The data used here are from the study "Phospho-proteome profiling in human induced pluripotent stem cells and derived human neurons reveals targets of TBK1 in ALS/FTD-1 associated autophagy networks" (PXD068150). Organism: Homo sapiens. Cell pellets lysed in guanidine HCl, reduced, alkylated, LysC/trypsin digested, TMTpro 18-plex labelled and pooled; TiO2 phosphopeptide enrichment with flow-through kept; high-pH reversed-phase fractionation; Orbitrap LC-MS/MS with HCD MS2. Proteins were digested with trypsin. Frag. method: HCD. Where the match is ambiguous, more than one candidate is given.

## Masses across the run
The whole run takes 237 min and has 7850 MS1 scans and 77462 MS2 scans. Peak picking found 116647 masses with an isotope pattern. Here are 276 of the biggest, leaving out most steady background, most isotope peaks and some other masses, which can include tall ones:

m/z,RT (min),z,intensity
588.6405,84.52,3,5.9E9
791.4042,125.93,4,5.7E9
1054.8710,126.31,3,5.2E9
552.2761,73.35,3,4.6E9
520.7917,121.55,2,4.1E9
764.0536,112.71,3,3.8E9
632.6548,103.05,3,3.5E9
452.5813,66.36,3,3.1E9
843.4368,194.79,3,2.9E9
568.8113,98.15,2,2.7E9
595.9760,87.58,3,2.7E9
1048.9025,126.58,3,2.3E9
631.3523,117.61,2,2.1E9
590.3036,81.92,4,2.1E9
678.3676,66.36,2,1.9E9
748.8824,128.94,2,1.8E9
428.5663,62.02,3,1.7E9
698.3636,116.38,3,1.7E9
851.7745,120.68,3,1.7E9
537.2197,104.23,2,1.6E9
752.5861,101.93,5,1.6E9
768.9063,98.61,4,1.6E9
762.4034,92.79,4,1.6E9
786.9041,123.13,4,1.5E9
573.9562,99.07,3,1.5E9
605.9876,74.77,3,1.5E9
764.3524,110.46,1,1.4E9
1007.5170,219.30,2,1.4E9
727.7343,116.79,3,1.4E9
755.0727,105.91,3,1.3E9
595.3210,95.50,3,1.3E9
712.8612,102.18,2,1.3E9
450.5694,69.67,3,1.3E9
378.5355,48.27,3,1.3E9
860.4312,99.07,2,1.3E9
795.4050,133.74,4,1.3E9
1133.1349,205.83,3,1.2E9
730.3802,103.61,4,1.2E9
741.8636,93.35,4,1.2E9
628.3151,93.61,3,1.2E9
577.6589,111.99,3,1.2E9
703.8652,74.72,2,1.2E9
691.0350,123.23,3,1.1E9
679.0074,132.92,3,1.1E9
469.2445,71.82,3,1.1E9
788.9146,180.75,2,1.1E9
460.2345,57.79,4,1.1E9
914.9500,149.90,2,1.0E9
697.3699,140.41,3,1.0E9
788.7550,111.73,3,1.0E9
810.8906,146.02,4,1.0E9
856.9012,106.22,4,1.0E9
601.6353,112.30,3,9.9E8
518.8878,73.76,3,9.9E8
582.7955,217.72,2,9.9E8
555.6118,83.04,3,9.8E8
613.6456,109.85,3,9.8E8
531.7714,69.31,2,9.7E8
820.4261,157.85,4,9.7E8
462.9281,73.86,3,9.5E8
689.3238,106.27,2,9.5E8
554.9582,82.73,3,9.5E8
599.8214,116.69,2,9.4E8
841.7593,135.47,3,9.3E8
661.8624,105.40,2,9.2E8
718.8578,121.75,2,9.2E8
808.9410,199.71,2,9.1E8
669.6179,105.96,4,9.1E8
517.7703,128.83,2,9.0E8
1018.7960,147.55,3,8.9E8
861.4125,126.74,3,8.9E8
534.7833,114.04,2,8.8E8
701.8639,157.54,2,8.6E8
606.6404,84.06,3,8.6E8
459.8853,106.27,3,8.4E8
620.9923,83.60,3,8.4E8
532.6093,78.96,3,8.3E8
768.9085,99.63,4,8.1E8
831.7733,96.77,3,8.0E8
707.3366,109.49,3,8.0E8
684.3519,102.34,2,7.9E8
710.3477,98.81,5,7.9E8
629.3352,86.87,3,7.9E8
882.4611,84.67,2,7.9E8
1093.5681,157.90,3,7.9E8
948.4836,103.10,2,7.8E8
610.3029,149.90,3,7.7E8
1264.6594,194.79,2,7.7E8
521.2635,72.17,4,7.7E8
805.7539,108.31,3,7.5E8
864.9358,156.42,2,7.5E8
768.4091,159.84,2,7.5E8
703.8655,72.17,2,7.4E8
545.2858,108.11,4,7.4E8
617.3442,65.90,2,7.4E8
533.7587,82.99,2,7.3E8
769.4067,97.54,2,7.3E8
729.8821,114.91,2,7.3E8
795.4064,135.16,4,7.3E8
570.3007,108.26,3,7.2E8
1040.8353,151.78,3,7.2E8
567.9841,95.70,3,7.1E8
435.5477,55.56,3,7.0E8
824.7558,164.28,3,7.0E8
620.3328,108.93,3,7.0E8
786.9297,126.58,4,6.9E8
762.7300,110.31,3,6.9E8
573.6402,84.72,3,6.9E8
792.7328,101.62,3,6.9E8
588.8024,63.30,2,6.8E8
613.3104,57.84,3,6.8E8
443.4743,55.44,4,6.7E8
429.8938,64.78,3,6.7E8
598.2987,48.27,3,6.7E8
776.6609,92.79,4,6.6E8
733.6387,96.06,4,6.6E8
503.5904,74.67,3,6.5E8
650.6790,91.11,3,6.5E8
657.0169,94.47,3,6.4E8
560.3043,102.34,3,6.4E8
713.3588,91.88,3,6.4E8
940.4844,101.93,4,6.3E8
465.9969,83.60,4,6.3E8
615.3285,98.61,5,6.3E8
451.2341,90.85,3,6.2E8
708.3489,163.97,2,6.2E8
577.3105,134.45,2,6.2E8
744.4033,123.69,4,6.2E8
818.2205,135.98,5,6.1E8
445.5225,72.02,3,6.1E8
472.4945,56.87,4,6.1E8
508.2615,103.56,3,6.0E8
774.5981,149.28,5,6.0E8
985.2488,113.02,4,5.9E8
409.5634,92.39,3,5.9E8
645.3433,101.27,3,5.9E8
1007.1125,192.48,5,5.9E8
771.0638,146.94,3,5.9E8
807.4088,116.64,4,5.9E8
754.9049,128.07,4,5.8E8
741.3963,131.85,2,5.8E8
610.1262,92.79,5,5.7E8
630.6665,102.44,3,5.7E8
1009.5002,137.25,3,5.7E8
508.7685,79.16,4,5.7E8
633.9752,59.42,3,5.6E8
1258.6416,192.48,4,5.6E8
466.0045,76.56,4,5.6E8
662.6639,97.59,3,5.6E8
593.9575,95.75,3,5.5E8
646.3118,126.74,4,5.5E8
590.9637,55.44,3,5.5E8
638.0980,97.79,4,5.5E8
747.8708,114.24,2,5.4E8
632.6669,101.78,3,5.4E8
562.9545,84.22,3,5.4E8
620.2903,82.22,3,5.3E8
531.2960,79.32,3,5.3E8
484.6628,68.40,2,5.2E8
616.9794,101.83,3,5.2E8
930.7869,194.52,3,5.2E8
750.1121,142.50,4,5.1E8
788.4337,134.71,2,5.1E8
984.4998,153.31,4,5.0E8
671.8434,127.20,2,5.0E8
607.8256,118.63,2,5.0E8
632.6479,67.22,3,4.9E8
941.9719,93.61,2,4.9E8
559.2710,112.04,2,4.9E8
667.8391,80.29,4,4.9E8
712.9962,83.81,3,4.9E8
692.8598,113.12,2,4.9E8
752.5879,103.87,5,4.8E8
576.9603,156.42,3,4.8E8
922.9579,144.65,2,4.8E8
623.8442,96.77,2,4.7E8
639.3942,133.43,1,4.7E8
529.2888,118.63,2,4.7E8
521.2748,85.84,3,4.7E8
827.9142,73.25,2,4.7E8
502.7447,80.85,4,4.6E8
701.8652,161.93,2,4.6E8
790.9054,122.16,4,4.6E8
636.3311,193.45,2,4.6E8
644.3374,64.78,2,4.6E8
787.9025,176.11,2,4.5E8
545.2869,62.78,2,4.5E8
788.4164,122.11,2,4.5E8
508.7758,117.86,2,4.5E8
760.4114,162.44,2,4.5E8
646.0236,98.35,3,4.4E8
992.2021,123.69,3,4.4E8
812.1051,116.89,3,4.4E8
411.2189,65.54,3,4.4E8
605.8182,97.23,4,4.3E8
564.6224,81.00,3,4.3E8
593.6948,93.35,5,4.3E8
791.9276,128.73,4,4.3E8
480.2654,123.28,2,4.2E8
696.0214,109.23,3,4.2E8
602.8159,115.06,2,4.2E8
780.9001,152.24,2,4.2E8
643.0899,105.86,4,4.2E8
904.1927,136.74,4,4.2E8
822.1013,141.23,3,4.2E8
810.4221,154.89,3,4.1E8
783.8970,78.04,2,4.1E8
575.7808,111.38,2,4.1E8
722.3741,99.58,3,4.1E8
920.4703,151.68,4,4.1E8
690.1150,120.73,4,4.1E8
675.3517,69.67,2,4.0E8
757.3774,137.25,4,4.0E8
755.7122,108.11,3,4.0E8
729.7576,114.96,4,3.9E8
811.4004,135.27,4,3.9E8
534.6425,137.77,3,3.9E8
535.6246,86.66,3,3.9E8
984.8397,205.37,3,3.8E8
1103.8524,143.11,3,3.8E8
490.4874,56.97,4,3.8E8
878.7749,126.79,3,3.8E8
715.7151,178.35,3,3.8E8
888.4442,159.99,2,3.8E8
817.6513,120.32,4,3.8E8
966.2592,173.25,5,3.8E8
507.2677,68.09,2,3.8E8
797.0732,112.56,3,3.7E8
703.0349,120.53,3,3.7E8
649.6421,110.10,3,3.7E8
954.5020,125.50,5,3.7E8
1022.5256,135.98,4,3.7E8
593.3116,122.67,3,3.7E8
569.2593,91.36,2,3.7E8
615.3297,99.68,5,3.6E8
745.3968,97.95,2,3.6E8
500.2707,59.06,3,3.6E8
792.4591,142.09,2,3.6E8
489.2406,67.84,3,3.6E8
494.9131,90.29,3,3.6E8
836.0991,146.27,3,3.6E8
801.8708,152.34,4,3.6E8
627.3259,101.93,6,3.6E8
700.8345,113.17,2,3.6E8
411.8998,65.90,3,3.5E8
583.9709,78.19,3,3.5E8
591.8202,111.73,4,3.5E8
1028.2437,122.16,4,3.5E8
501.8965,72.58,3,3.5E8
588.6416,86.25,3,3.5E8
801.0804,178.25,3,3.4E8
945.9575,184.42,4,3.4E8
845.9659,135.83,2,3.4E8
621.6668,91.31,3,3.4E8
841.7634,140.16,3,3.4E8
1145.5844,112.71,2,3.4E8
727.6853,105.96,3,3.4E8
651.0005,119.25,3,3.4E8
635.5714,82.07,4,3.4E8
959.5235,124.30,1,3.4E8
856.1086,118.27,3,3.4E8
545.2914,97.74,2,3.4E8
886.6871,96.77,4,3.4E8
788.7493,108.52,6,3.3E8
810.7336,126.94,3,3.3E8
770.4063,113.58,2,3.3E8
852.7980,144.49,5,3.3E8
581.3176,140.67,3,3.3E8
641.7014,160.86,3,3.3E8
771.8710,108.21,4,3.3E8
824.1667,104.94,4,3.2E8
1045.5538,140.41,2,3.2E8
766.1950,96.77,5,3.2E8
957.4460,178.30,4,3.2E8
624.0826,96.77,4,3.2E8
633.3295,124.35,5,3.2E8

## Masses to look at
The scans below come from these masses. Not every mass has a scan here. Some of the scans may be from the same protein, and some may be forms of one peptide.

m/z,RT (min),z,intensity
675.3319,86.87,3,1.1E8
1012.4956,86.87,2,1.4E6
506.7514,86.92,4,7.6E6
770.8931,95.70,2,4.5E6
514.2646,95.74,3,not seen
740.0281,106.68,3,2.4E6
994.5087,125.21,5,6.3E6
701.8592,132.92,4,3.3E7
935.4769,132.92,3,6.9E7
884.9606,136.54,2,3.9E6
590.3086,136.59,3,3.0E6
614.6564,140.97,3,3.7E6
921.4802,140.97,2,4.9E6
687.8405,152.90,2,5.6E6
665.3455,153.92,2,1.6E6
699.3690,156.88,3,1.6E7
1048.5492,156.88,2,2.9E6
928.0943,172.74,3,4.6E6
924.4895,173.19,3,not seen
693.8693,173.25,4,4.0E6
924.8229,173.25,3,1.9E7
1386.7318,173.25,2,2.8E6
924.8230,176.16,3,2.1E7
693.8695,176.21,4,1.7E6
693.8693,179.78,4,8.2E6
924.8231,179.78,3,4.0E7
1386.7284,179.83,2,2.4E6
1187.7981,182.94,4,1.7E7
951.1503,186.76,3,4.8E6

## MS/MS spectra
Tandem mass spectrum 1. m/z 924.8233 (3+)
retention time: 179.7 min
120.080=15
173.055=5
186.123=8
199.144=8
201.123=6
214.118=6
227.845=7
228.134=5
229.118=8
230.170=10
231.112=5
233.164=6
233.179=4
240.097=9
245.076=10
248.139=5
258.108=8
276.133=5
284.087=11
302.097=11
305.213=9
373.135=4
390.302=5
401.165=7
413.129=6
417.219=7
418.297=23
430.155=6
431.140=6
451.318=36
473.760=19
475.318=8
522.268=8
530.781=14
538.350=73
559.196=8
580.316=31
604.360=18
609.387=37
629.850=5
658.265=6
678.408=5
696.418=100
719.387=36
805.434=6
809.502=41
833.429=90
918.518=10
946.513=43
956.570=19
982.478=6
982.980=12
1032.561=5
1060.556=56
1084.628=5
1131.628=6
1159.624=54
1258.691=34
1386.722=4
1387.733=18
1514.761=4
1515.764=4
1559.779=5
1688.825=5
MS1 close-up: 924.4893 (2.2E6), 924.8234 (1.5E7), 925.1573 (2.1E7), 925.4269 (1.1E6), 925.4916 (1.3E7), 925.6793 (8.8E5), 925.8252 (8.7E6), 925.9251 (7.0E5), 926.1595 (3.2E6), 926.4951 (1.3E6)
Top candidate: (+304.21)-LGEDNINVVEGN(+0.98)EQFISASK(+304.21) - 95%
From: Serine protease 1 (PRSS1, P00760, Bos taurus), a common contaminant
Annotated peaks:
  451.318 y1
  538.350 y2
  609.387 y3
  696.418 y4
  809.502 y5
  956.570 y6
  1084.628 y7
  1514.761 y11
  418.297 b1
  475.318 b2
  604.360 b3
  719.387 b4
  833.429 b5
  946.513 b6
  1060.556 b7
  1159.624 b8
  1258.691 b9
  1387.733 b10
  1559.779 b12
  1688.825 b13
  678.408 y4-H2O
  390.302 a1
  805.434 a5
  918.518 a6
  1032.561 a7
  1131.628 a8
  1386.722 p++
  173.055 int(GN(+0.98))
  186.123 int(NV-CO)
  199.144 int(VV)
  201.123 int(IS)
  214.118 int(NV)
  228.134 int(NI)
  229.118 int(VE)
  240.097 int(EQ-H2O)
  245.076 int(ED)
  248.139 int(QF-CO)
  258.108 int(EQ)
  276.133 int(QF)
  284.087 int(GED-H2O)
  302.097 int(GED)
  373.135 int(N(+0.98)EQ)
  401.165 int(VEGN(+0.98))
  430.155 int(GN(+0.98)EQ)
  431.140 int(EGN(+0.98)E)
  120.080 immonium F
  305.213 intact tag
  1515.764 y11 13C

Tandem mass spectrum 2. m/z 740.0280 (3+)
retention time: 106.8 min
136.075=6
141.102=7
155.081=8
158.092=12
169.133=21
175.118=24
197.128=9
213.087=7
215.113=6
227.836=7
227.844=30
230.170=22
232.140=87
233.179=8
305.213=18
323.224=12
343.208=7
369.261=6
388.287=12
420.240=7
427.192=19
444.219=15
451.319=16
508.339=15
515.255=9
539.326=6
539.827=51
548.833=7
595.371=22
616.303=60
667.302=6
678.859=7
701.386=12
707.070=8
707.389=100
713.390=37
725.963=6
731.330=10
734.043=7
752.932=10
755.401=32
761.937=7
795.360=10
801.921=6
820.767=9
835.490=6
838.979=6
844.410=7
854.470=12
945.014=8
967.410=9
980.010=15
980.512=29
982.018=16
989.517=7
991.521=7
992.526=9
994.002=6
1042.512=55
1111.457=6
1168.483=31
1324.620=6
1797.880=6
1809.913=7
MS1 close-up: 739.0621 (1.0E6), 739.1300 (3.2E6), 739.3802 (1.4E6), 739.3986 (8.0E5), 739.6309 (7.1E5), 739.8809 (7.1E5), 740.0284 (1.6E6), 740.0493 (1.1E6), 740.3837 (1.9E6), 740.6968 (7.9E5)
Top candidate: (+304.21)-DSC(+57.02)QGDSGGPVVC(+57.02)SGK(+304.21) - 99%
From: Serine protease 1 (PRSS1, P00760, Bos taurus), a common contaminant
Annotated peaks:
  451.319 y1
  508.339 y2
  595.371 y3
  755.401 y4
  854.470 y5
  420.240 b1
  667.302 b3
  795.360 b4
  967.410 b6
  1111.457 b8
  1168.483 b9
  305.213 intact tag

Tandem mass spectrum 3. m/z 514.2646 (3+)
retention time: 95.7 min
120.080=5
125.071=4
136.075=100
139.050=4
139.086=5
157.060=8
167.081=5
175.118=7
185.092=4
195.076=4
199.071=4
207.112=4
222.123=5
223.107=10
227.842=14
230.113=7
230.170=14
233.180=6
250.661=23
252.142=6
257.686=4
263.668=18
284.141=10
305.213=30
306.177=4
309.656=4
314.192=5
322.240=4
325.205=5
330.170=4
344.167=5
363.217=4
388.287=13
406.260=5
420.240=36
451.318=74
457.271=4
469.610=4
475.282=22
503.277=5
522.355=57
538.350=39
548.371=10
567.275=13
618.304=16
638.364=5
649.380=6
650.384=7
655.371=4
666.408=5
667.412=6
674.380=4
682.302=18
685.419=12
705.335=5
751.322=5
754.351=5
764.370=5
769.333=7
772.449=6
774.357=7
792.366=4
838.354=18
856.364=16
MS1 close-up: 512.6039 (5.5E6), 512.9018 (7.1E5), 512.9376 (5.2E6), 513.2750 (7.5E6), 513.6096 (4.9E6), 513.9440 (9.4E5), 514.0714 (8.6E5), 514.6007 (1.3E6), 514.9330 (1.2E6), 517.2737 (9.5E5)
Top candidate: (+304.21)-DM(+15.99)DSSYAK(+304.21) - 99%
From: Ataxin-2 (ATXN2, Q99700)
Annotated peaks:
  451.318 y1
  522.355 y2
  685.419 y3
  772.449 y4
  420.240 b1
  567.275 b2
  682.302 b3
  769.333 b4
  856.364 b5
  503.277 b2-CH4SO
  618.304 b3-CH4SO
  705.335 b4-CH4SO
  751.322 b4-H2O
  792.366 b5-CH4SO
  838.354 b5-H2O
  136.075 immonium Y
  305.213 intact tag

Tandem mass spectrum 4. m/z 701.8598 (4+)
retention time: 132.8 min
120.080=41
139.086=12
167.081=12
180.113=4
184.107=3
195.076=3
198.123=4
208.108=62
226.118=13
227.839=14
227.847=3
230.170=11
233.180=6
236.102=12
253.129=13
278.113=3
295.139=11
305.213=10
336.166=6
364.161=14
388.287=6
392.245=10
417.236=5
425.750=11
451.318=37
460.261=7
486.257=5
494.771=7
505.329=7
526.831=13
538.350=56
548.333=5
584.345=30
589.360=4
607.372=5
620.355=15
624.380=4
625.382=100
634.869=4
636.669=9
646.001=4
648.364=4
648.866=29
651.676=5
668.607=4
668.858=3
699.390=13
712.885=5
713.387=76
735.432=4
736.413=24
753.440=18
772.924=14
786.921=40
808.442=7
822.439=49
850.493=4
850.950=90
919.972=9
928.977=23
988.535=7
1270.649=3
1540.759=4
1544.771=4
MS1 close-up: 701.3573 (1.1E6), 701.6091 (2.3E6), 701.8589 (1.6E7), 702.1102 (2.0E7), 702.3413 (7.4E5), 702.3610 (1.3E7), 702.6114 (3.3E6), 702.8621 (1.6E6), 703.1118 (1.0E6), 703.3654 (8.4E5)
Top candidate: (+304.21)-SIDK(+304.21)DEEFAGSS(+79.97)PQSSK(+304.21) - 95%
From: Fanconi-associated nuclease 1 (FAN1, Q9Y2M0)
Annotated peaks:
  451.318 y1
  538.350 y2
  625.382 y3
  753.440 y4
  850.493 y5
  425.750 y5++
  392.245 b1
  505.329 b2
  620.355 b3
  526.831 b4++
  584.345 b5++
  648.866 b6++
  713.387 b7++
  786.921 b8++
  822.439 b9++
  850.950 b10++
  607.372 y3-H2O
  735.432 y4-H2O
  736.413 y4-NH3
  417.236 y5-NH3++
  460.261 y6-H3PO4++
  928.977 b12-H3PO4++
  198.123 int(PQ-CO)
  226.118 int(PQ)
  548.333 int(DK(+304.21))
  120.080 immonium F
  305.213 intact tag

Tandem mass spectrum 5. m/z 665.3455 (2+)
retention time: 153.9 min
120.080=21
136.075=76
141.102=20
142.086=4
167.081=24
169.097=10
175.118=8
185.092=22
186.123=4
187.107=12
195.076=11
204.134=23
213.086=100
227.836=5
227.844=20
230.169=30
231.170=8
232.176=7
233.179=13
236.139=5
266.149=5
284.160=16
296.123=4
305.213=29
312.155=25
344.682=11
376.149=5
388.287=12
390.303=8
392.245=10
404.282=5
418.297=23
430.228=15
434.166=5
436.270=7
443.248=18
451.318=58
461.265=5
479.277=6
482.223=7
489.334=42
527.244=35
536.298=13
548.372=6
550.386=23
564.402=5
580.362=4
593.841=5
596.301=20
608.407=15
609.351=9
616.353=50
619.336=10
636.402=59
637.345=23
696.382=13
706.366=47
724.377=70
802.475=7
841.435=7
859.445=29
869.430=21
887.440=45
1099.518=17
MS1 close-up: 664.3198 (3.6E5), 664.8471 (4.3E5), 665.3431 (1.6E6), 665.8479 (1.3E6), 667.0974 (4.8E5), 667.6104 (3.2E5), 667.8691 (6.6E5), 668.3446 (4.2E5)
Top candidate: (+304.21)-SSGTSYPDVL - 99%
From: Serine protease 1 (PRSS1, P00760, Bos taurus), a common contaminant
Annotated peaks:
  231.170 y2
  443.248 y4
  392.245 b1
  479.277 b2
  536.298 b3
  637.345 b4
  724.377 b5
  887.440 b6
  1099.518 b8
  461.265 b2-H2O
  619.336 b4-H2O
  706.366 b5-H2O
  869.430 b6-H2O
  609.351 a4
  696.382 a5
  859.445 a6
  312.155 int(PDV)
  376.149 int(YPD)
  136.075 immonium Y
  305.213 intact tag

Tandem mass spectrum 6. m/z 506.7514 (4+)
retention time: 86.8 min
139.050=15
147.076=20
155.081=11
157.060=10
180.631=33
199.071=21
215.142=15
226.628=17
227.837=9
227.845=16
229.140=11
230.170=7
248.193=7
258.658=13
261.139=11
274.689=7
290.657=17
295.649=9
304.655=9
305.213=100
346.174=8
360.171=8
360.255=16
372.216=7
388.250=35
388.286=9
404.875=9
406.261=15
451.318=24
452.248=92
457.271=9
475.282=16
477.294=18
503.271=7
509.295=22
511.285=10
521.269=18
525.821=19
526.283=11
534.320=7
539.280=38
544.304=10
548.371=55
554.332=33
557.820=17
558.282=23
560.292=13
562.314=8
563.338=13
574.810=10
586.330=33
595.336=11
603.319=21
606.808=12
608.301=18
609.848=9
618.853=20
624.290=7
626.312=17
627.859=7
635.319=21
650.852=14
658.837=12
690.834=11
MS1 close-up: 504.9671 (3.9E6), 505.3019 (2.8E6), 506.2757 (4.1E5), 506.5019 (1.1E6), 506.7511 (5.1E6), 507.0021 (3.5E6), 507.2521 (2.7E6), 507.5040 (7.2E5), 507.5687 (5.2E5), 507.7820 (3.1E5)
Top candidate: (+304.21)-M(+15.99)SSEGPPRM(+15.99)S(+79.97)PK(+304.21) - 99%
From: Ataxin-2 (ATXN2, Q99700)
Annotated peaks:
  451.318 y1
  548.371 y2
  274.689 y2++
  558.282 y6++
  606.808 y7++
  404.875 y7+++
  635.319 y8++
  452.248 b1
  539.280 b2
  626.312 b3
  509.295 y6-H3PO4++
  526.283 y6-CH4SO++
  557.820 y7-H3PO4++
  574.810 y7-CH4SO++
  586.330 y8-H3PO4++
  603.319 y8-CH4SO++
  650.852 y9-H3PO4++
  690.834 y9-H2O++
  475.282 b2-CH4SO
  521.269 b2-H2O
  562.314 b3-CH4SO
  608.301 b3-H2O
  511.285 a2
  305.213 intact tag

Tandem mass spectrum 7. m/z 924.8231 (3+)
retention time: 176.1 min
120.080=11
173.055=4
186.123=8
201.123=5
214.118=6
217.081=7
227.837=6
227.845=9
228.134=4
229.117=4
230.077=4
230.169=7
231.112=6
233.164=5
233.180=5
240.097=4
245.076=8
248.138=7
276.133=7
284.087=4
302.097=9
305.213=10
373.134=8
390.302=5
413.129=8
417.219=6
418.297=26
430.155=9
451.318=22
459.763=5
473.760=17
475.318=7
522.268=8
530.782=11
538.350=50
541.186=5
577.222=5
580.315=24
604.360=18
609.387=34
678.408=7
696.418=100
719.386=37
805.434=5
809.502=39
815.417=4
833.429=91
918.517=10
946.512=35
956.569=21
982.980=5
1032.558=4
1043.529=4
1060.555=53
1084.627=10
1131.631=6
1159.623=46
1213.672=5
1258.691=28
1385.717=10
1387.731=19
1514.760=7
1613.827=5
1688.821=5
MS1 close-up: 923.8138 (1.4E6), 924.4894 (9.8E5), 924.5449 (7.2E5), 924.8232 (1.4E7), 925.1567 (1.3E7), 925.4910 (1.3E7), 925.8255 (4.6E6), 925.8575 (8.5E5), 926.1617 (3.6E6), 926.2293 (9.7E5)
The same precursor as scan 1, but 4 min earlier. Shared peaks include scan 1's y1, y2, y3, y4, y5, y6, y7 and y11.
Top candidate: (+304.21)-LGEDNINVVEGN(+0.98)EQFISASK(+304.21) - 95%
From: Serine protease 1 (PRSS1, P00760, Bos taurus), a common contaminant
Annotated peaks:
  451.318 y1
  538.350 y2
  609.387 y3
  696.418 y4
  809.502 y5
  956.569 y6
  1084.627 y7
  1213.672 y8
  1385.717 y10
  1514.760 y11
  1613.827 y12
  418.297 b1
  475.318 b2
  604.360 b3
  719.386 b4
  833.429 b5
  946.512 b6
  1060.555 b7
  1159.623 b8
  1258.691 b9
  1387.731 b10
  1688.821 b13
  678.408 y4-H2O
  815.417 b5-H2O
  1043.529 b7-NH3
  390.302 a1
  805.434 a5
  918.517 a6
  1032.558 a7
  1131.631 a8
  173.055 int(GN(+0.98))
  186.123 int(NV-CO)
  201.123 int(IS)
  214.118 int(NV)
  217.081 int(ED-CO)
  228.134 int(NI)
  229.117 int(VE)
  230.077 int(DN)
  245.076 int(ED)
  248.138 int(QF-CO)
  276.133 int(QF)
  284.087 int(GED-H2O)
  302.097 int(GED)
  373.134 int(N(+0.98)EQ)
  430.155 int(GN(+0.98)EQ)
  120.080 immonium F
  305.213 intact tag

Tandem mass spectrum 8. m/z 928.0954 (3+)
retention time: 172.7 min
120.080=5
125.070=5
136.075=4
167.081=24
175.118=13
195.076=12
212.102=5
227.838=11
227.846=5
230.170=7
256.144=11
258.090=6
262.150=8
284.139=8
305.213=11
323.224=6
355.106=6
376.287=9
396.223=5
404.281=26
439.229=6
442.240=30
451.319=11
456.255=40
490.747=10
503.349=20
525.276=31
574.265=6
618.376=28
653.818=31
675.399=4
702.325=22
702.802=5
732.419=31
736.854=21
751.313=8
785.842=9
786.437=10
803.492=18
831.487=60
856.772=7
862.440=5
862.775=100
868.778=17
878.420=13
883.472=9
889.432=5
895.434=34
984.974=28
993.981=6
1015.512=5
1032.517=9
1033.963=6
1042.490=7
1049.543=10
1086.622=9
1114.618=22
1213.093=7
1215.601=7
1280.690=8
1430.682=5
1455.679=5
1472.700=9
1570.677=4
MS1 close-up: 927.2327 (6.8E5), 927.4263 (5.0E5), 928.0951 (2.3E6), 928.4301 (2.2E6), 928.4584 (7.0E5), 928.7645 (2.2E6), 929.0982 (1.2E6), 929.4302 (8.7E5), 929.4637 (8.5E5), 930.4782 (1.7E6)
Top candidate: (+304.21)-VVN(+0.98)GGVPWPS(+79.97)PC(+57.02)PS(+79.97)PSSRPPSR - 90%
From: Ataxin-2 (ATXN2, Q99700)
Annotated peaks:
  175.118 y1
  262.150 y2
  456.255 y4
  883.472 y8
  442.240 y8++
  574.265 y10++
  702.802 y12++
  404.281 b1
  503.349 b2
  618.376 b3
  675.399 b4
  732.419 b5
  831.487 b6
  1114.618 b8
  439.229 y4-NH3
  1049.543 y10-H3PO4
  525.276 y10-H3PO4++
  653.818 y12-H3PO4++
  1570.677 y14-H3PO4
  785.842 y14-H3PO4++
  1033.963 y19-H3PO4++
  1280.690 b10-H3PO4
  376.287 a1
  803.492 a6
  1086.622 a8
  895.434 p-H3PO4+++
  256.144 int(PW-CO)
  258.090 int(PC(+57.02))
  284.139 int(PW)
  305.213 intact tag

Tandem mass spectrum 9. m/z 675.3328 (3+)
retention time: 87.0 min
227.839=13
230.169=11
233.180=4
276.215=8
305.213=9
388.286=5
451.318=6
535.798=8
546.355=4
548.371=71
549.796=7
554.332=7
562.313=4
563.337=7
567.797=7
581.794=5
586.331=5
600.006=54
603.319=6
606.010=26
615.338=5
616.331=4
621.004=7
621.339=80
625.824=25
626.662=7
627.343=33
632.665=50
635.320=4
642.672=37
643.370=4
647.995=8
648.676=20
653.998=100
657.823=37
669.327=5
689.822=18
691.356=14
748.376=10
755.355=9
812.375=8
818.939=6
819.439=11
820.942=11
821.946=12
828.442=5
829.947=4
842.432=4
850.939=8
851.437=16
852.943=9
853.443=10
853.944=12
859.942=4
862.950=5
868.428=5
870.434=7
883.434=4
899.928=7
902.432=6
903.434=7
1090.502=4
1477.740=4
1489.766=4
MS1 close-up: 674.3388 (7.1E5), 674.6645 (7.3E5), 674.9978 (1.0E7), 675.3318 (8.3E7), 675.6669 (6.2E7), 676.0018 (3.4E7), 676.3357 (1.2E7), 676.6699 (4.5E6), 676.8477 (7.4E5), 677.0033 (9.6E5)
Same neutral mass as scan 6, in a different charge state and at about the same time. Recurring here: that scan's y1, y2 and y8++.
Top candidate: (+304.21)-M(+15.99)SSEGPPRM(+15.99)S(+79.97)PK(+304.21) - 90%
From: Ataxin-2 (ATXN2, Q99700)
Annotated peaks:
  451.318 y1
  548.371 y2
  635.320 y8++
  755.355 b4
  812.375 b5
  581.794 b8++
  586.331 y8-H3PO4++
  603.319 y8-CH4SO++
  562.313 b3-CH4SO
  691.356 b4-CH4SO
  748.376 b5-CH4SO
  689.822 b10-H3PO4++
  642.672 p-H3PO4+++
  653.998 p-CH4SO+++
  669.327 p-H2O+++
  305.213 intact tag

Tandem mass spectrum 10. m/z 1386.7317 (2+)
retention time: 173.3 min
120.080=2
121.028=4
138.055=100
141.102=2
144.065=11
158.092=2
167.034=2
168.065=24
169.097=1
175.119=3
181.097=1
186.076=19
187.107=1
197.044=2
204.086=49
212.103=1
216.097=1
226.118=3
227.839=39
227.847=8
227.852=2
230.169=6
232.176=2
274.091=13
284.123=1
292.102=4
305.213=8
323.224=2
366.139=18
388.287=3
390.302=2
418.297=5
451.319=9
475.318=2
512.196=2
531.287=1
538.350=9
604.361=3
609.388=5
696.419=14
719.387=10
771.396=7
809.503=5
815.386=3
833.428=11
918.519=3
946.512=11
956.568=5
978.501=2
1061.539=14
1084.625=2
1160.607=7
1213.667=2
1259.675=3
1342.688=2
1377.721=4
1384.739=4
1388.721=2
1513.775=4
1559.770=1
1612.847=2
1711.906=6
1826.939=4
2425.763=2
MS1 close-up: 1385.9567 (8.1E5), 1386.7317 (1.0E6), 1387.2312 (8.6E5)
Same neutral mass as scan 1, in a different charge state, but 6 min earlier. A modification may sit on another residue here, which would move the fragments between the two sites. Shared peaks include scan 1's b12, y1, y2, y3, y4, y5, y6 and y7.
Top candidate: (+304.21)-LGEDNIN(+0.98)VVEGNEQFISASK(+304.21) - 99%
From: Serine protease 1 (PRSS1, P00760, Bos taurus), a common contaminant
Annotated peaks:
  451.319 y1
  538.350 y2
  609.388 y3
  696.419 y4
  809.503 y5
  956.568 y6
  1084.625 y7
  1213.667 y8
  1384.739 y10
  1513.775 y11
  1612.847 y12
  1711.906 y13
  1826.939 y14
  418.297 b1
  475.318 b2
  604.361 b3
  719.387 b4
  833.428 b5
  946.512 b6
  1061.539 b7
  1160.607 b8
  1259.675 b9
  1388.721 b10
  1559.770 b12
  390.302 a1
  918.519 a6
  1377.721 p-H2O++
  120.080 immonium F
  305.213 intact tag

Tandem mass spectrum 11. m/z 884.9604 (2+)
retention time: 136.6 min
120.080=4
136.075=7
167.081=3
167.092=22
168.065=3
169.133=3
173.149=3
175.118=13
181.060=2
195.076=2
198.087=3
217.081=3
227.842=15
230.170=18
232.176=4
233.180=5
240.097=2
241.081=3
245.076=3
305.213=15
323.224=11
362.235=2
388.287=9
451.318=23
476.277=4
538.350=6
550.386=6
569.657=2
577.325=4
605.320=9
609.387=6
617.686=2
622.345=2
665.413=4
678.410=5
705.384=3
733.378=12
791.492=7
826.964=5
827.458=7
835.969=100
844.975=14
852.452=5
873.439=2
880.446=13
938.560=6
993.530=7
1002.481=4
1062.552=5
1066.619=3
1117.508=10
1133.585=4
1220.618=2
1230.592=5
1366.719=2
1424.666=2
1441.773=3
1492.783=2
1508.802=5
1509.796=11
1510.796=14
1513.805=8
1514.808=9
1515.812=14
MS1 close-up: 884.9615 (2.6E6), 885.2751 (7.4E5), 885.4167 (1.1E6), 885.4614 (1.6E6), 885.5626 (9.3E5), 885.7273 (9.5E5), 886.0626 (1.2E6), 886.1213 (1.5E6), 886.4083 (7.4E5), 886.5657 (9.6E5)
Compared with scan 7, this peptide measures about 1003.54 Da lighter. Shared peaks include scan 7's y1, y2 and y3.
Top candidate: (+304.21)-GNEQFIS(+79.97)ASK(+304.21) - 99%
From: Serine protease 1 (PRSS1, P00760, Bos taurus), a common contaminant
Annotated peaks:
  451.318 y1
  538.350 y2
  609.387 y3
  362.235 b1
  476.277 b2
  605.320 b3
  733.378 b4
  880.446 b5
  993.530 b6
  678.410 y4-H3PO4
  791.492 y5-H3PO4
  938.560 y6-H3PO4
  1066.619 y7-H3PO4
  1062.552 b7-H3PO4
  1133.585 b8-H3PO4
  1220.618 b9-H3PO4
  577.325 a3
  705.384 a4
  852.452 a5
  835.969 p-H3PO4++
  120.080 immonium F
  305.213 intact tag

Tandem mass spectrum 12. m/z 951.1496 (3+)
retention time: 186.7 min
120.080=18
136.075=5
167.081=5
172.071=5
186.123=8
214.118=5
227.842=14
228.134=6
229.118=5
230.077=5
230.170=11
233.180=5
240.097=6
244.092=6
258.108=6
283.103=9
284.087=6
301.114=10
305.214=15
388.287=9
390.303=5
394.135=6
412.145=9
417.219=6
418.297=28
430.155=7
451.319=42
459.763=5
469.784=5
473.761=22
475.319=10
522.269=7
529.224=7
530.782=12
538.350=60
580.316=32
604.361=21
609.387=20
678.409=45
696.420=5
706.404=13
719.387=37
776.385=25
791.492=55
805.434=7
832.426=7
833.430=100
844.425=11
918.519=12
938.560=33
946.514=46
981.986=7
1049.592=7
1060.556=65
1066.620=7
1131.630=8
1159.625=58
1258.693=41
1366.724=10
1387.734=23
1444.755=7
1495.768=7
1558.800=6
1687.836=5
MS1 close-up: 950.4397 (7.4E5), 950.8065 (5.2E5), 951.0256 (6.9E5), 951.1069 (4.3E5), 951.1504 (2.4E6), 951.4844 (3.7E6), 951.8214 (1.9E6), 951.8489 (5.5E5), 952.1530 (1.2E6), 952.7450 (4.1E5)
Relative to scan 11, the neutral mass is about 1082.52 Da heavier. Shared peaks include that scan's y1, y2 and y3. Shifted by that mass: that scan's b1 to 1444.755 (b11 here), b2 to 1558.800 (b12 here), b3 to 1687.836 (b13 here).
Top candidate: (+304.21)-LGEDNINVVEGNEQFIS(+79.97)ASK(+304.21) - 99%
From: Serine protease 1 (PRSS1, P00760, Bos taurus), a common contaminant
Annotated peaks:
  451.319 y1
  538.350 y2
  609.387 y3
  776.385 y4
  418.297 b1
  475.319 b2
  604.361 b3
  719.387 b4
  833.430 b5
  946.514 b6
  1060.556 b7
  1159.625 b8
  1258.693 b9
  1387.734 b10
  1444.755 b11
  1558.800 b12
  1687.836 b13
  678.409 y4-H3PO4
  791.492 y5-H3PO4
  938.560 y6-H3PO4
  469.784 y6-H3PO4++
  1066.620 y7-H3PO4
  1366.724 y10-H3PO4
  1495.768 y11-H3PO4
  390.303 a1
  805.434 a5
  918.519 a6
  1131.630 a8
  172.071 int(GN)
  186.123 int(NV-CO)
  214.118 int(NV)
  228.134 int(NI)
  229.118 int(VE)
  230.077 int(DN)
  240.097 int(EQ-H2O)
  244.092 int(NE)
  258.108 int(EQ)
  283.103 int(EGN-H2O)
  301.114 int(EGN)
  430.155 int(EGNE)
  120.080 immonium F
  305.214 intact tag

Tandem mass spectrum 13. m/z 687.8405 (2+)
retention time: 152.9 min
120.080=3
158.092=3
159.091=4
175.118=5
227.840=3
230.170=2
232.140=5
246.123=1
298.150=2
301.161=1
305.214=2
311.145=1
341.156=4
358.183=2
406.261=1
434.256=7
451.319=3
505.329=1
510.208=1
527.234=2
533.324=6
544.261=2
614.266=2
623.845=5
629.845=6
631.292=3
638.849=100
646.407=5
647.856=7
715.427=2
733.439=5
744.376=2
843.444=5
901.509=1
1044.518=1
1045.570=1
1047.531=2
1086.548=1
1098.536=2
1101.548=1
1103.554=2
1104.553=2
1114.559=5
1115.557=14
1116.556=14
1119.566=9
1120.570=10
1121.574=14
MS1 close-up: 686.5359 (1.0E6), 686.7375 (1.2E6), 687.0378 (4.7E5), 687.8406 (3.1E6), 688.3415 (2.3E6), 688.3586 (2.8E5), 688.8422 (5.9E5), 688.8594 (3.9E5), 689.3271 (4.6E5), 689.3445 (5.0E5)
Top candidate: (+304.21)-EVISWGS(+79.97)GR - 99%
From: Ataxin-2 (ATXN2, Q99700)
Annotated peaks:
  175.118 y1
  232.140 y2
  434.256 b1
  533.324 b2
  646.407 b3
  733.439 b4
  158.092 y1-NH3
  301.161 y3-H3PO4
  358.183 y4-H3PO4
  544.261 y5-H3PO4
  631.292 y6-H3PO4
  744.376 y7-H3PO4
  843.444 y8-H3PO4
  715.427 b4-H2O
  901.509 b5-H2O
  1045.570 b7-H3PO4
  406.261 a1
  505.329 a2
  638.849 p-H3PO4++
  159.091 immonium W
  305.214 intact tag

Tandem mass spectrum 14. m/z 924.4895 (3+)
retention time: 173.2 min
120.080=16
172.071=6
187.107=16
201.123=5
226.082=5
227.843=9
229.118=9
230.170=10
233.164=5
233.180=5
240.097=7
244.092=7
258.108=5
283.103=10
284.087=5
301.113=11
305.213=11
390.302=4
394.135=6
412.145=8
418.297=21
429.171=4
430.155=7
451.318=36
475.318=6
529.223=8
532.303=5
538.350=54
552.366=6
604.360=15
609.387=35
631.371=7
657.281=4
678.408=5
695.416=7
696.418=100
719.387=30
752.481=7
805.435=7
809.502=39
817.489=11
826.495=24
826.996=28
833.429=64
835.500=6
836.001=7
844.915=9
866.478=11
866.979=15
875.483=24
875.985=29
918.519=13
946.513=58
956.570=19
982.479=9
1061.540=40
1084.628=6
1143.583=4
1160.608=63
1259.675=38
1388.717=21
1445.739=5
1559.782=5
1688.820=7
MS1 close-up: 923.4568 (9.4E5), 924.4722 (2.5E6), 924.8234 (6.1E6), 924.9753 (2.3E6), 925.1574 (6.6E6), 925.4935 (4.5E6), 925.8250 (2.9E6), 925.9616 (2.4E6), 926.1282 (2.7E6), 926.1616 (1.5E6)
Against scan 7, this peptide measures about 1.00 Da lighter. Shared peaks include that scan's b6, y1, y2, y3, y4, y5, y6 and y7.
Top candidate: (+304.21)-LGEDNINVVEGNEQFISASK(+304.21) - 90%
From: Serine protease 1 (PRSS1, P00760, Bos taurus), a common contaminant
Annotated peaks:
  451.318 y1
  538.350 y2
  609.387 y3
  696.418 y4
  809.502 y5
  956.570 y6
  1084.628 y7
  418.297 b1
  475.318 b2
  604.360 b3
  719.387 b4
  833.429 b5
  946.513 b6
  678.408 y4-H2O
  390.302 a1
  805.435 a5
  918.519 a6
  172.071 int(GN)
  201.123 int(IS)
  226.082 int(NE-H2O)
  229.118 int(VE)
  240.097 int(EQ-H2O)
  244.092 int(NE)
  258.108 int(EQ)
  283.103 int(EGN-H2O)
  301.113 int(EGN)
  429.171 int(GNEQ)
  430.155 int(EGNE)
  120.080 immonium F
  305.213 intact tag

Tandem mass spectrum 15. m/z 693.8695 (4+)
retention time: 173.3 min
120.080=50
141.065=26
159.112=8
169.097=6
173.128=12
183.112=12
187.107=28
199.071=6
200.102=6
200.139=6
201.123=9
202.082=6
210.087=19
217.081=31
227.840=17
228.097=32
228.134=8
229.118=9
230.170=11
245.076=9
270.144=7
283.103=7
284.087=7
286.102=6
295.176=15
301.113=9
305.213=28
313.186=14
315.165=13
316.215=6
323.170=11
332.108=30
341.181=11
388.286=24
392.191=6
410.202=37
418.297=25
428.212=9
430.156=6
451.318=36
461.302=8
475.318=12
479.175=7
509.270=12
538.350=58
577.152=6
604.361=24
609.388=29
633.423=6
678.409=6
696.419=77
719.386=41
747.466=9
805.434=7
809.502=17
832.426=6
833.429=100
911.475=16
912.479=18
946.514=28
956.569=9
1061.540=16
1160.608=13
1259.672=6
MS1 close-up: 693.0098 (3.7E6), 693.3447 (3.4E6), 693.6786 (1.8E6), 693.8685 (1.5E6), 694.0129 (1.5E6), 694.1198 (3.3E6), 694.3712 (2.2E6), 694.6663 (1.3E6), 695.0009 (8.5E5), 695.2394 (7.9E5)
Same neutral mass as scan 10, at another charge and at about the same time. The peaks in common include scan 10's b8, b9, y1, y2, y3, y4, y5 and y6.
Top candidate: (+304.21)-LGEDNIN(+0.98)VVEGNEQFISASK(+304.21) - 99%
From: Serine protease 1 (PRSS1, P00760, Bos taurus), a common contaminant
Annotated peaks:
  451.318 y1
  538.350 y2
  609.388 y3
  696.419 y4
  809.502 y5
  956.569 y6
  418.297 b1
  475.318 b2
  604.361 b3
  719.386 b4
  833.429 b5
  946.514 b6
  1061.540 b7
  1160.608 b8
  1259.672 b9
  678.409 y4-H2O
  805.434 a5
  173.128 int(IS-CO)
  183.112 int(IS-H2O)
  200.139 int(NI-CO)
  201.123 int(IS)
  217.081 int(ED-CO)
  228.134 int(NI)
  229.118 int(IN(+0.98))
  245.076 int(ED)
  283.103 int(EGN-H2O)
  301.113 int(EGN)
  430.156 int(EGNE)
  120.080 immonium F
  305.213 intact tag

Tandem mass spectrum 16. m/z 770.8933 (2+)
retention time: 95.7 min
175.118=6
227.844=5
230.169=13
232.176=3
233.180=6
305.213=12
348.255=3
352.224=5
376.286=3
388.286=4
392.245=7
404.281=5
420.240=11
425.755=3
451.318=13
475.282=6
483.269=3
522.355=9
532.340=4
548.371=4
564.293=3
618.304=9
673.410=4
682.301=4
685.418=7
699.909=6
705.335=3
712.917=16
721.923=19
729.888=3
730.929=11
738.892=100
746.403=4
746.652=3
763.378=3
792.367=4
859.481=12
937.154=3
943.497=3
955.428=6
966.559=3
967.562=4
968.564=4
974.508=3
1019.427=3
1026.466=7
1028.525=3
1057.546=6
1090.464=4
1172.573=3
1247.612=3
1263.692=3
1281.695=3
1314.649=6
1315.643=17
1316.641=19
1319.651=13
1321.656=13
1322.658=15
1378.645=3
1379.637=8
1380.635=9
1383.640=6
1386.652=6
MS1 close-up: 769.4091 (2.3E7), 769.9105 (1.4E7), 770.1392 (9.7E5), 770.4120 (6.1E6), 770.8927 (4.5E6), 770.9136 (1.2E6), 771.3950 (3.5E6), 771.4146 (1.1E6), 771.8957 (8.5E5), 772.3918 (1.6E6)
Same neutral mass as scan 3, in a different charge state and at about the same time. Recurring here: scan 3's b1, b3, y1, y2 and y3.
Top candidate: (+304.21)-DM(+15.99)DSSYAK(+304.21) - 90%
From: Ataxin-2 (ATXN2, Q99700)
Annotated peaks:
  451.318 y1
  522.355 y2
  685.418 y3
  859.481 y5
  974.508 y6
  420.240 b1
  682.301 b3
  1019.427 b6
  1090.464 b7
  1057.546 y7-CH4SO
  618.304 b3-CH4SO
  705.335 b4-CH4SO
  792.367 b5-CH4SO
  955.428 b6-CH4SO
  1026.466 b7-CH4SO
  392.245 a1
  738.892 p-CH4SO++
  305.213 intact tag

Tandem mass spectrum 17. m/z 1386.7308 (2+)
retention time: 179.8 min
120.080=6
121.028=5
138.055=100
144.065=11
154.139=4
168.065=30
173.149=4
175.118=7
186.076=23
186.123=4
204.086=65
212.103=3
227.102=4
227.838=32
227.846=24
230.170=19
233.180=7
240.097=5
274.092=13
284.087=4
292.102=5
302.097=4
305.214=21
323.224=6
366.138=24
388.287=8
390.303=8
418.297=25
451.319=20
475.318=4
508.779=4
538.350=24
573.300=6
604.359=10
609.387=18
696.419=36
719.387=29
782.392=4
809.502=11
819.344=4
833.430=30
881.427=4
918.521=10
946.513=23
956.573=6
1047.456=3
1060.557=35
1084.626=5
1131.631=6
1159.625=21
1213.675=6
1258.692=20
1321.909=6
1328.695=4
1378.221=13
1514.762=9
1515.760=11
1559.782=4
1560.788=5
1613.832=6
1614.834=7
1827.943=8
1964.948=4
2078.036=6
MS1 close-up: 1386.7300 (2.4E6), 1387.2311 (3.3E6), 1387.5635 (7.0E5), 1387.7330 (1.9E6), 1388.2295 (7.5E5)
The same neutral mass as scan 7, in a different charge state, but 4 min later. Recurring here: that scan's y3, y4, y5, y6, y7, y8, y11 and y12.
Top candidate: (+304.21)-LGEDNINVVEGN(+0.98)EQFISASK(+304.21) - 99%
From: Serine protease 1 (PRSS1, P00760, Bos taurus), a common contaminant
Annotated peaks:
  451.319 y1
  538.350 y2
  609.387 y3
  696.419 y4
  809.502 y5
  956.573 y6
  1084.626 y7
  1213.675 y8
  1328.695 y9
  1514.762 y11
  1613.832 y12
  418.297 b1
  475.318 b2
  604.359 b3
  719.387 b4
  833.430 b5
  946.513 b6
  1060.557 b7
  1159.625 b8
  1258.692 b9
  1559.782 b12
  390.303 a1
  918.521 a6
  1131.631 a8
  1378.221 p-NH3++
  284.087 int(GED-H2O)
  302.097 int(GED)
  120.080 immonium F
  305.214 intact tag
  1515.760 y11 13C
  1560.788 b12 13C
  1614.834 y12 13C

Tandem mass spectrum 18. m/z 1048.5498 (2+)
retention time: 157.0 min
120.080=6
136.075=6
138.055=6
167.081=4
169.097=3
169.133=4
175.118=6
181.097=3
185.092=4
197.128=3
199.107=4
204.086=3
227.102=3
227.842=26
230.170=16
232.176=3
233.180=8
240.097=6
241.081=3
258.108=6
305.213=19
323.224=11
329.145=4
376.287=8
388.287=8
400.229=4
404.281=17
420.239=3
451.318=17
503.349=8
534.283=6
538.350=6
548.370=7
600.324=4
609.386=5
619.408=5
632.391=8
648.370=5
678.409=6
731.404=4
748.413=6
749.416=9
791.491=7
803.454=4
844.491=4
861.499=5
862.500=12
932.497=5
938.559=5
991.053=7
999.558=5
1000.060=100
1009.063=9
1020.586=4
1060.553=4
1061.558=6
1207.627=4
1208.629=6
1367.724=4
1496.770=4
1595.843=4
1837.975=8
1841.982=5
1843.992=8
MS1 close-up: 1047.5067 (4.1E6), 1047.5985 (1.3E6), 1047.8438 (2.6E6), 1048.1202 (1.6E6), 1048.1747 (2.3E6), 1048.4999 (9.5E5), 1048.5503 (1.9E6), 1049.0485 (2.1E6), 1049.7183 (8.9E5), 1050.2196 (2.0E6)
Compared with scan 11, the neutral mass is about 327.18 Da heavier. The peaks in common include scan 11's y1, y2 and y3. Moved by the same mass: scan 11's b2 to 803.454 (b5 here), b3 to 932.497 (b6 here), b4 to 1060.553 (b7 here), b5 to 1207.627 (b8 here).
Top candidate: (+304.21)-VVEGNEQFIS(+79.97)ASK(+304.21) - 99%
From: Serine protease 1 (PRSS1, P00760, Bos taurus), a common contaminant
Annotated peaks:
  451.318 y1
  538.350 y2
  609.386 y3
  404.281 b1
  503.349 b2
  632.391 b3
  803.454 b5
  932.497 b6
  1060.553 b7
  1207.627 b8
  678.409 y4-H3PO4
  791.491 y5-H3PO4
  938.559 y6-H3PO4
  376.287 a1
  999.558 p-H3PO4++
  120.080 immonium F
  305.213 intact tag

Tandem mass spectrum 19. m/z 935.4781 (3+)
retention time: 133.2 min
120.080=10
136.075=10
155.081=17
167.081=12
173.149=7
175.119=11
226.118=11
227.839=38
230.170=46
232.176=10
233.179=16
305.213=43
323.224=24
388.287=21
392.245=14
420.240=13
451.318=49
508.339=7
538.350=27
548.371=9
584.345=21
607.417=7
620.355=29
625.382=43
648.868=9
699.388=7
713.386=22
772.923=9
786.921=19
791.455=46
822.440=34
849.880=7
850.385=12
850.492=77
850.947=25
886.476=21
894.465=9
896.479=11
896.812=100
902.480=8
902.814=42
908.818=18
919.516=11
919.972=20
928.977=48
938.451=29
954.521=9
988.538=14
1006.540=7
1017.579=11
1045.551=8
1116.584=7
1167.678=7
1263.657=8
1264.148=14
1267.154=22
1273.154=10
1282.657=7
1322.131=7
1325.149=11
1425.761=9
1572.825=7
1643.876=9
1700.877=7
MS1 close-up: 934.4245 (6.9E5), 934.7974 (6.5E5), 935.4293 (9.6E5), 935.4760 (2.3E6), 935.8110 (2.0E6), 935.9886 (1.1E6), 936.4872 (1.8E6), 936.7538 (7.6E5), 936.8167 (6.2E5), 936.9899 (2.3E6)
The same neutral mass as scan 4, in a different charge state and at about the same time. Shared peaks include that scan's b7++, b8++, b9++, b10++, y1, y2, y3 and y5.
Top candidate: (+304.21)-SIDK(+304.21)DEEFAGSS(+79.97)PQSSK(+304.21) - 98%
From: Fanconi-associated nuclease 1 (FAN1, Q9Y2M0)
Annotated peaks:
  451.318 y1
  538.350 y2
  625.382 y3
  850.492 y5
  392.245 b1
  620.355 b3
  1167.678 b5
  584.345 b5++
  648.868 b6++
  1425.761 b7
  713.386 b7++
  1572.825 b8
  786.921 b8++
  1643.876 b9
  822.440 b9++
  1700.877 b10
  850.947 b10++
  894.465 b11++
  919.516 y6-H3PO4
  1006.540 y7-H3PO4
  928.977 b12-H3PO4++
  902.814 p-H3PO4+++
  226.118 int(PQ)
  120.080 immonium F
  305.213 intact tag

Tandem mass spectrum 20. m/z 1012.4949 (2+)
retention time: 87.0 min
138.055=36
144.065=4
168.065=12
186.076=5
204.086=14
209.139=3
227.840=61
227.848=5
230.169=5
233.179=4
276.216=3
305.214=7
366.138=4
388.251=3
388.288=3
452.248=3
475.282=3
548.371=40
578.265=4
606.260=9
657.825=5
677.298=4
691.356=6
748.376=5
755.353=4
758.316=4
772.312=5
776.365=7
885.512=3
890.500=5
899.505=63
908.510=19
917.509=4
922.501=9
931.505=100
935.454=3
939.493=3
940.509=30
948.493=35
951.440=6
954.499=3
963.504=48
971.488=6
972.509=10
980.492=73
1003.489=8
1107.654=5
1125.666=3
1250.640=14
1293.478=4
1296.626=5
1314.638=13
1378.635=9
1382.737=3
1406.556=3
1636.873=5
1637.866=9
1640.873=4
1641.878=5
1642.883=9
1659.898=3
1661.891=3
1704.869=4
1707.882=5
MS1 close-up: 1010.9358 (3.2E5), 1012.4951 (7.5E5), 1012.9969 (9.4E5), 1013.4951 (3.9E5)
Top candidate: (+304.21)-M(+15.99)SSEGPPRM(+15.99)S(+79.97)PK(+304.21) - 85%
From: Ataxin-2 (ATXN2, Q99700)
Annotated peaks:
  548.371 y2
  452.248 b1
  755.353 b4
  475.282 b2-CH4SO
  691.356 b4-CH4SO
  748.376 b5-CH4SO
  1378.635 b10-H3PO4
  963.504 p-H3PO4++
  980.492 p-CH4SO++
  1003.489 p-H2O++
  305.214 intact tag

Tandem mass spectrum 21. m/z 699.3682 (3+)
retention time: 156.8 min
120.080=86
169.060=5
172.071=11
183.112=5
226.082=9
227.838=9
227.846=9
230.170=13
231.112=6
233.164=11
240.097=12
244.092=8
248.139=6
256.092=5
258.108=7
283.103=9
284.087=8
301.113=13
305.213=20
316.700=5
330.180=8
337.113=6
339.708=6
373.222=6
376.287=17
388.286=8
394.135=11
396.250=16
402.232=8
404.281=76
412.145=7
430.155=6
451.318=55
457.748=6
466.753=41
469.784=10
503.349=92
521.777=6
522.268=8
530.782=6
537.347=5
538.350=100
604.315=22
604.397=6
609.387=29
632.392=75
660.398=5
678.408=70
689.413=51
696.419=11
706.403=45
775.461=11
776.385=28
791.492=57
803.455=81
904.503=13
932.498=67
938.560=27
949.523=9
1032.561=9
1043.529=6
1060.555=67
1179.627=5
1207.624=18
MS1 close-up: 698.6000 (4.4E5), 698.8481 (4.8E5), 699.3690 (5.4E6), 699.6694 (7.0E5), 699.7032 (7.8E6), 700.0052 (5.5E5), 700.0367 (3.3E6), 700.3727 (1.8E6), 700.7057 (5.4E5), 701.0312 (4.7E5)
Same neutral mass as scan 18, in a different charge state and at about the same time. Shared peaks include scan 18's b3, b5, b6, b7, b8, y1, y2 and y3.
Top candidate: (+304.21)-VVEGNEQFIS(+79.97)ASK(+304.21) - 99%
From: Serine protease 1 (PRSS1, P00760, Bos taurus), a common contaminant
Annotated peaks:
  451.318 y1
  538.350 y2
  609.387 y3
  776.385 y4
  404.281 b1
  503.349 b2
  632.392 b3
  689.413 b4
  803.455 b5
  932.498 b6
  1060.555 b7
  1207.624 b8
  678.408 y4-H3PO4
  339.708 y4-H3PO4++
  791.492 y5-H3PO4
  396.250 y5-H3PO4++
  938.560 y6-H3PO4
  469.784 y6-H3PO4++
  1043.529 b7-NH3
  376.287 a1
  604.397 a3
  775.461 a5
  904.503 a6
  1032.561 a7
  1179.627 a8
  172.071 int(GN)
  226.082 int(NE-H2O)
  240.097 int(EQ-H2O)
  244.092 int(NE)
  258.108 int(EQ)
  283.103 int(EGN-H2O)
  301.113 int(EGN)
  430.155 int(EGNE)
  120.080 immonium F
  305.213 intact tag

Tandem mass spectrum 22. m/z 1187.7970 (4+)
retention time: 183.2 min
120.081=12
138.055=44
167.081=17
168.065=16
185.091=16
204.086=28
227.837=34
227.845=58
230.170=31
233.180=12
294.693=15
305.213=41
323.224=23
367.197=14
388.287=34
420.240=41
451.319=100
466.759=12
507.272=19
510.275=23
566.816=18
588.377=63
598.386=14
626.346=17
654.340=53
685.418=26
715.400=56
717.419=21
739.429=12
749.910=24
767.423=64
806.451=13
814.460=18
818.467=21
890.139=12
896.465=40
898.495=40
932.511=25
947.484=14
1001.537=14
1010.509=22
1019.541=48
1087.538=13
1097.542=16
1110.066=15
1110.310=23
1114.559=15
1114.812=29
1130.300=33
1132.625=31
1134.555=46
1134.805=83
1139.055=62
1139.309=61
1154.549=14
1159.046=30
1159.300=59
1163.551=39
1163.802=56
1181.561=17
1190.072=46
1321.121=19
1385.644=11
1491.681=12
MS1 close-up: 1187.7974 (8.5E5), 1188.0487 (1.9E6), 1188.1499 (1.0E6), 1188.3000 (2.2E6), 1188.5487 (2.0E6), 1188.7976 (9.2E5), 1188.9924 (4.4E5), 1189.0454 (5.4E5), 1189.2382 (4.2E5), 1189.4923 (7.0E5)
Top candidate: (+304.21)-DSFIENSSSNC(+57.02)TS(+79.97)GSSK(+304.21)PNS(+79.97)PSIS(+79.97)PSILSNTEHK(+304.21) - 45% / (+304.21)-DSFIENSSSNC(+57.02)TSGS(+79.97)SK(+304.21)PNS(+79.97)PSIS(+79.97)PSILSNTEHK(+304.21) - 45%
The site of the modification is ambiguous.
From: Ataxin-2 (ATXN2, Q99700)
Annotated peaks for the leading candidate:
  451.319 y1
  588.377 y2
  294.693 y2++
  717.419 y3
  818.467 y4
  932.511 y5
  466.759 y5++
  1019.541 y6
  510.275 y6++
  1132.625 y7
  566.816 y7++
  715.400 y10++
  947.484 y14++
  420.240 b1
  507.272 b2
  654.340 b3
  767.423 b4
  896.465 b5
  1010.509 b6
  1097.542 b7
  1385.644 b10
  1001.537 y6-H2O
  749.910 y11-H3PO4++
  806.451 y12-H3PO4++
  898.495 y14-H3PO4++
  1087.538 y17-H3PO4++
  1190.072 b17-H3PO4++
  626.346 a3
  739.429 a4
  167.081 int(PS-H2O)
  185.091 int(PS)
  120.081 immonium F
  305.213 intact tag

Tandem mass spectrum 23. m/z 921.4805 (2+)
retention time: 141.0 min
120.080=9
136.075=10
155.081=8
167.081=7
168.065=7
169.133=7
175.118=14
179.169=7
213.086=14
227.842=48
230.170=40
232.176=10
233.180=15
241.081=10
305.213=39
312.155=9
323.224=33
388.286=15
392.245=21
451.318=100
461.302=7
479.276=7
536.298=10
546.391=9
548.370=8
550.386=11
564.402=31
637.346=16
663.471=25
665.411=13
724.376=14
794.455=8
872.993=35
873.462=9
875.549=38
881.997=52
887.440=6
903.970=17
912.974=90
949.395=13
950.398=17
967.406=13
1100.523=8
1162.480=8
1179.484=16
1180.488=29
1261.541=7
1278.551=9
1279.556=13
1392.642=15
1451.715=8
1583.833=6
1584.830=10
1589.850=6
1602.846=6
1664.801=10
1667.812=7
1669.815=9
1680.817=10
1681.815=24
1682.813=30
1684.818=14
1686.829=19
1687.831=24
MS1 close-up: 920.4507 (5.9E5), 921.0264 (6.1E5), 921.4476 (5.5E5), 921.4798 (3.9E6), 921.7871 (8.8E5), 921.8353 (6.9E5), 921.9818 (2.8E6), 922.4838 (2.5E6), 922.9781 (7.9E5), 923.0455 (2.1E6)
Against scan 5, this peptide measures about 512.27 Da heavier. The peaks in common include scan 5's b1, b2, b3, b4 and b5.
Top candidate: (+304.21)-SSGTSY(+79.97)PDVLK(+304.21) - 99%
From: Serine protease 1 (PRSS1, P00760, Bos taurus), a common contaminant
Annotated peaks:
  451.318 y1
  564.402 y2
  663.471 y3
  875.549 y5
  392.245 b1
  479.276 b2
  536.298 b3
  637.346 b4
  724.376 b5
  967.406 b6
  1179.484 b8
  1278.551 b9
  546.391 y2-H2O
  949.395 b6-H2O
  312.155 int(PDV)
  136.075 immonium Y
  305.213 intact tag
  1279.556 b9 13C

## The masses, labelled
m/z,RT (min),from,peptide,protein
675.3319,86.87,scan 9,(+304.21)-M(+15.99)SSEGPPRM(+15.99)S(+79.97)PK(+304.21),ATXN2
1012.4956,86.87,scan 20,(+304.21)-M(+15.99)SSEGPPRM(+15.99)S(+79.97)PK(+304.21),ATXN2
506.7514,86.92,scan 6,(+304.21)-M(+15.99)SSEGPPRM(+15.99)S(+79.97)PK(+304.21),ATXN2
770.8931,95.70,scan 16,(+304.21)-DM(+15.99)DSSYAK(+304.21),ATXN2
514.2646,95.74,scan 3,(+304.21)-DM(+15.99)DSSYAK(+304.21),ATXN2
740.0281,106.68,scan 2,(+304.21)-DSC(+57.02)QGDSGGPVVC(+57.02)SGK(+304.21),"PRSS1 of Bos taurus, a contaminant"
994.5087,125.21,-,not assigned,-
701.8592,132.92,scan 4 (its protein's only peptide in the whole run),(+304.21)-SIDK(+304.21)DEEFAGSS(+79.97)PQSSK(+304.21),FAN1 (rests on one peptide)
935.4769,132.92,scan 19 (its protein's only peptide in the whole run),(+304.21)-SIDK(+304.21)DEEFAGSS(+79.97)PQSSK(+304.21),FAN1 (rests on one peptide)
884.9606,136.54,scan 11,(+304.21)-GNEQFIS(+79.97)ASK(+304.21),"PRSS1 of Bos taurus, a contaminant"
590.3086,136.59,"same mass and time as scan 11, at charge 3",(+304.21)-GNEQFIS(+79.97)ASK(+304.21),"PRSS1 of Bos taurus, a contaminant"
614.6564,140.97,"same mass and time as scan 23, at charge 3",(+304.21)-SSGTSY(+79.97)PDVLK(+304.21),"PRSS1 of Bos taurus, a contaminant"
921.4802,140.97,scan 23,(+304.21)-SSGTSY(+79.97)PDVLK(+304.21),"PRSS1 of Bos taurus, a contaminant"
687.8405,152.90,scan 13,(+304.21)-EVISWGS(+79.97)GR,ATXN2
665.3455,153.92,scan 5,(+304.21)-SSGTSYPDVL,"PRSS1 of Bos taurus, a contaminant"
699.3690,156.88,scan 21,(+304.21)-VVEGNEQFIS(+79.97)ASK(+304.21),"PRSS1 of Bos taurus, a contaminant"
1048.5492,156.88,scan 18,(+304.21)-VVEGNEQFIS(+79.97)ASK(+304.21),"PRSS1 of Bos taurus, a contaminant"
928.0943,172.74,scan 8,(+304.21)-VVN(+0.98)GGVPWPS(+79.97)PC(+57.02)PS(+79.97)PSSRPPSR,ATXN2
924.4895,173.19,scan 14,(+304.21)-LGEDNINVVEGNEQFISASK(+304.21),"PRSS1 of Bos taurus, a contaminant"
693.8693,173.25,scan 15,(+304.21)-LGEDNIN(+0.98)VVEGNEQFISASK(+304.21),"PRSS1 of Bos taurus, a contaminant"
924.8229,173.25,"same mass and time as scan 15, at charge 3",(+304.21)-LGEDNIN(+0.98)VVEGNEQFISASK(+304.21),"PRSS1 of Bos taurus, a contaminant"
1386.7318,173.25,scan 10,(+304.21)-LGEDNIN(+0.98)VVEGNEQFISASK(+304.21),"PRSS1 of Bos taurus, a contaminant"
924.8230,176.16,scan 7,(+304.21)-LGEDNINVVEGN(+0.98)EQFISASK(+304.21),"PRSS1 of Bos taurus, a contaminant"
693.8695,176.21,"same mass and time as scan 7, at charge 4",(+304.21)-LGEDNINVVEGN(+0.98)EQFISASK(+304.21),"PRSS1 of Bos taurus, a contaminant"
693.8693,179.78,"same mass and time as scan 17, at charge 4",(+304.21)-LGEDNINVVEGN(+0.98)EQFISASK(+304.21),"PRSS1 of Bos taurus, a contaminant"
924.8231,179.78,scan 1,(+304.21)-LGEDNINVVEGN(+0.98)EQFISASK(+304.21),"PRSS1 of Bos taurus, a contaminant"
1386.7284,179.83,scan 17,(+304.21)-LGEDNINVVEGN(+0.98)EQFISASK(+304.21),"PRSS1 of Bos taurus, a contaminant"
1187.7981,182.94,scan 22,(+304.21)-DSFIENSSSNC(+57.02)TS(+79.97)GSSK(+304.21)PNS(+79.97)PSIS(+79.97)PSILSNTEHK(+304.21) (site uncertain),ATXN2
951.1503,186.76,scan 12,(+304.21)-LGEDNINVVEGNEQFIS(+79.97)ASK(+304.21),"PRSS1 of Bos taurus, a contaminant"

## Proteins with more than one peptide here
- Scans 1, 2, 5, 7, 10, 11, 12, 14, 15, 17, 18, 21 and 23: 6 peptides of Serine protease 1 (PRSS1, P00760, Bos taurus), a common contaminant. These scans cover residues 73-92, 149-159 and 194-209 of its 246 residues.
- Scans 3, 6, 8, 9, 13, 16, 20 and 22: 5 peptides of Ataxin-2 (ATXN2, Q99700). These scans cover residues 342-349, 502-510, 545-566, 615-626 and 842-875 of its 1313 residues.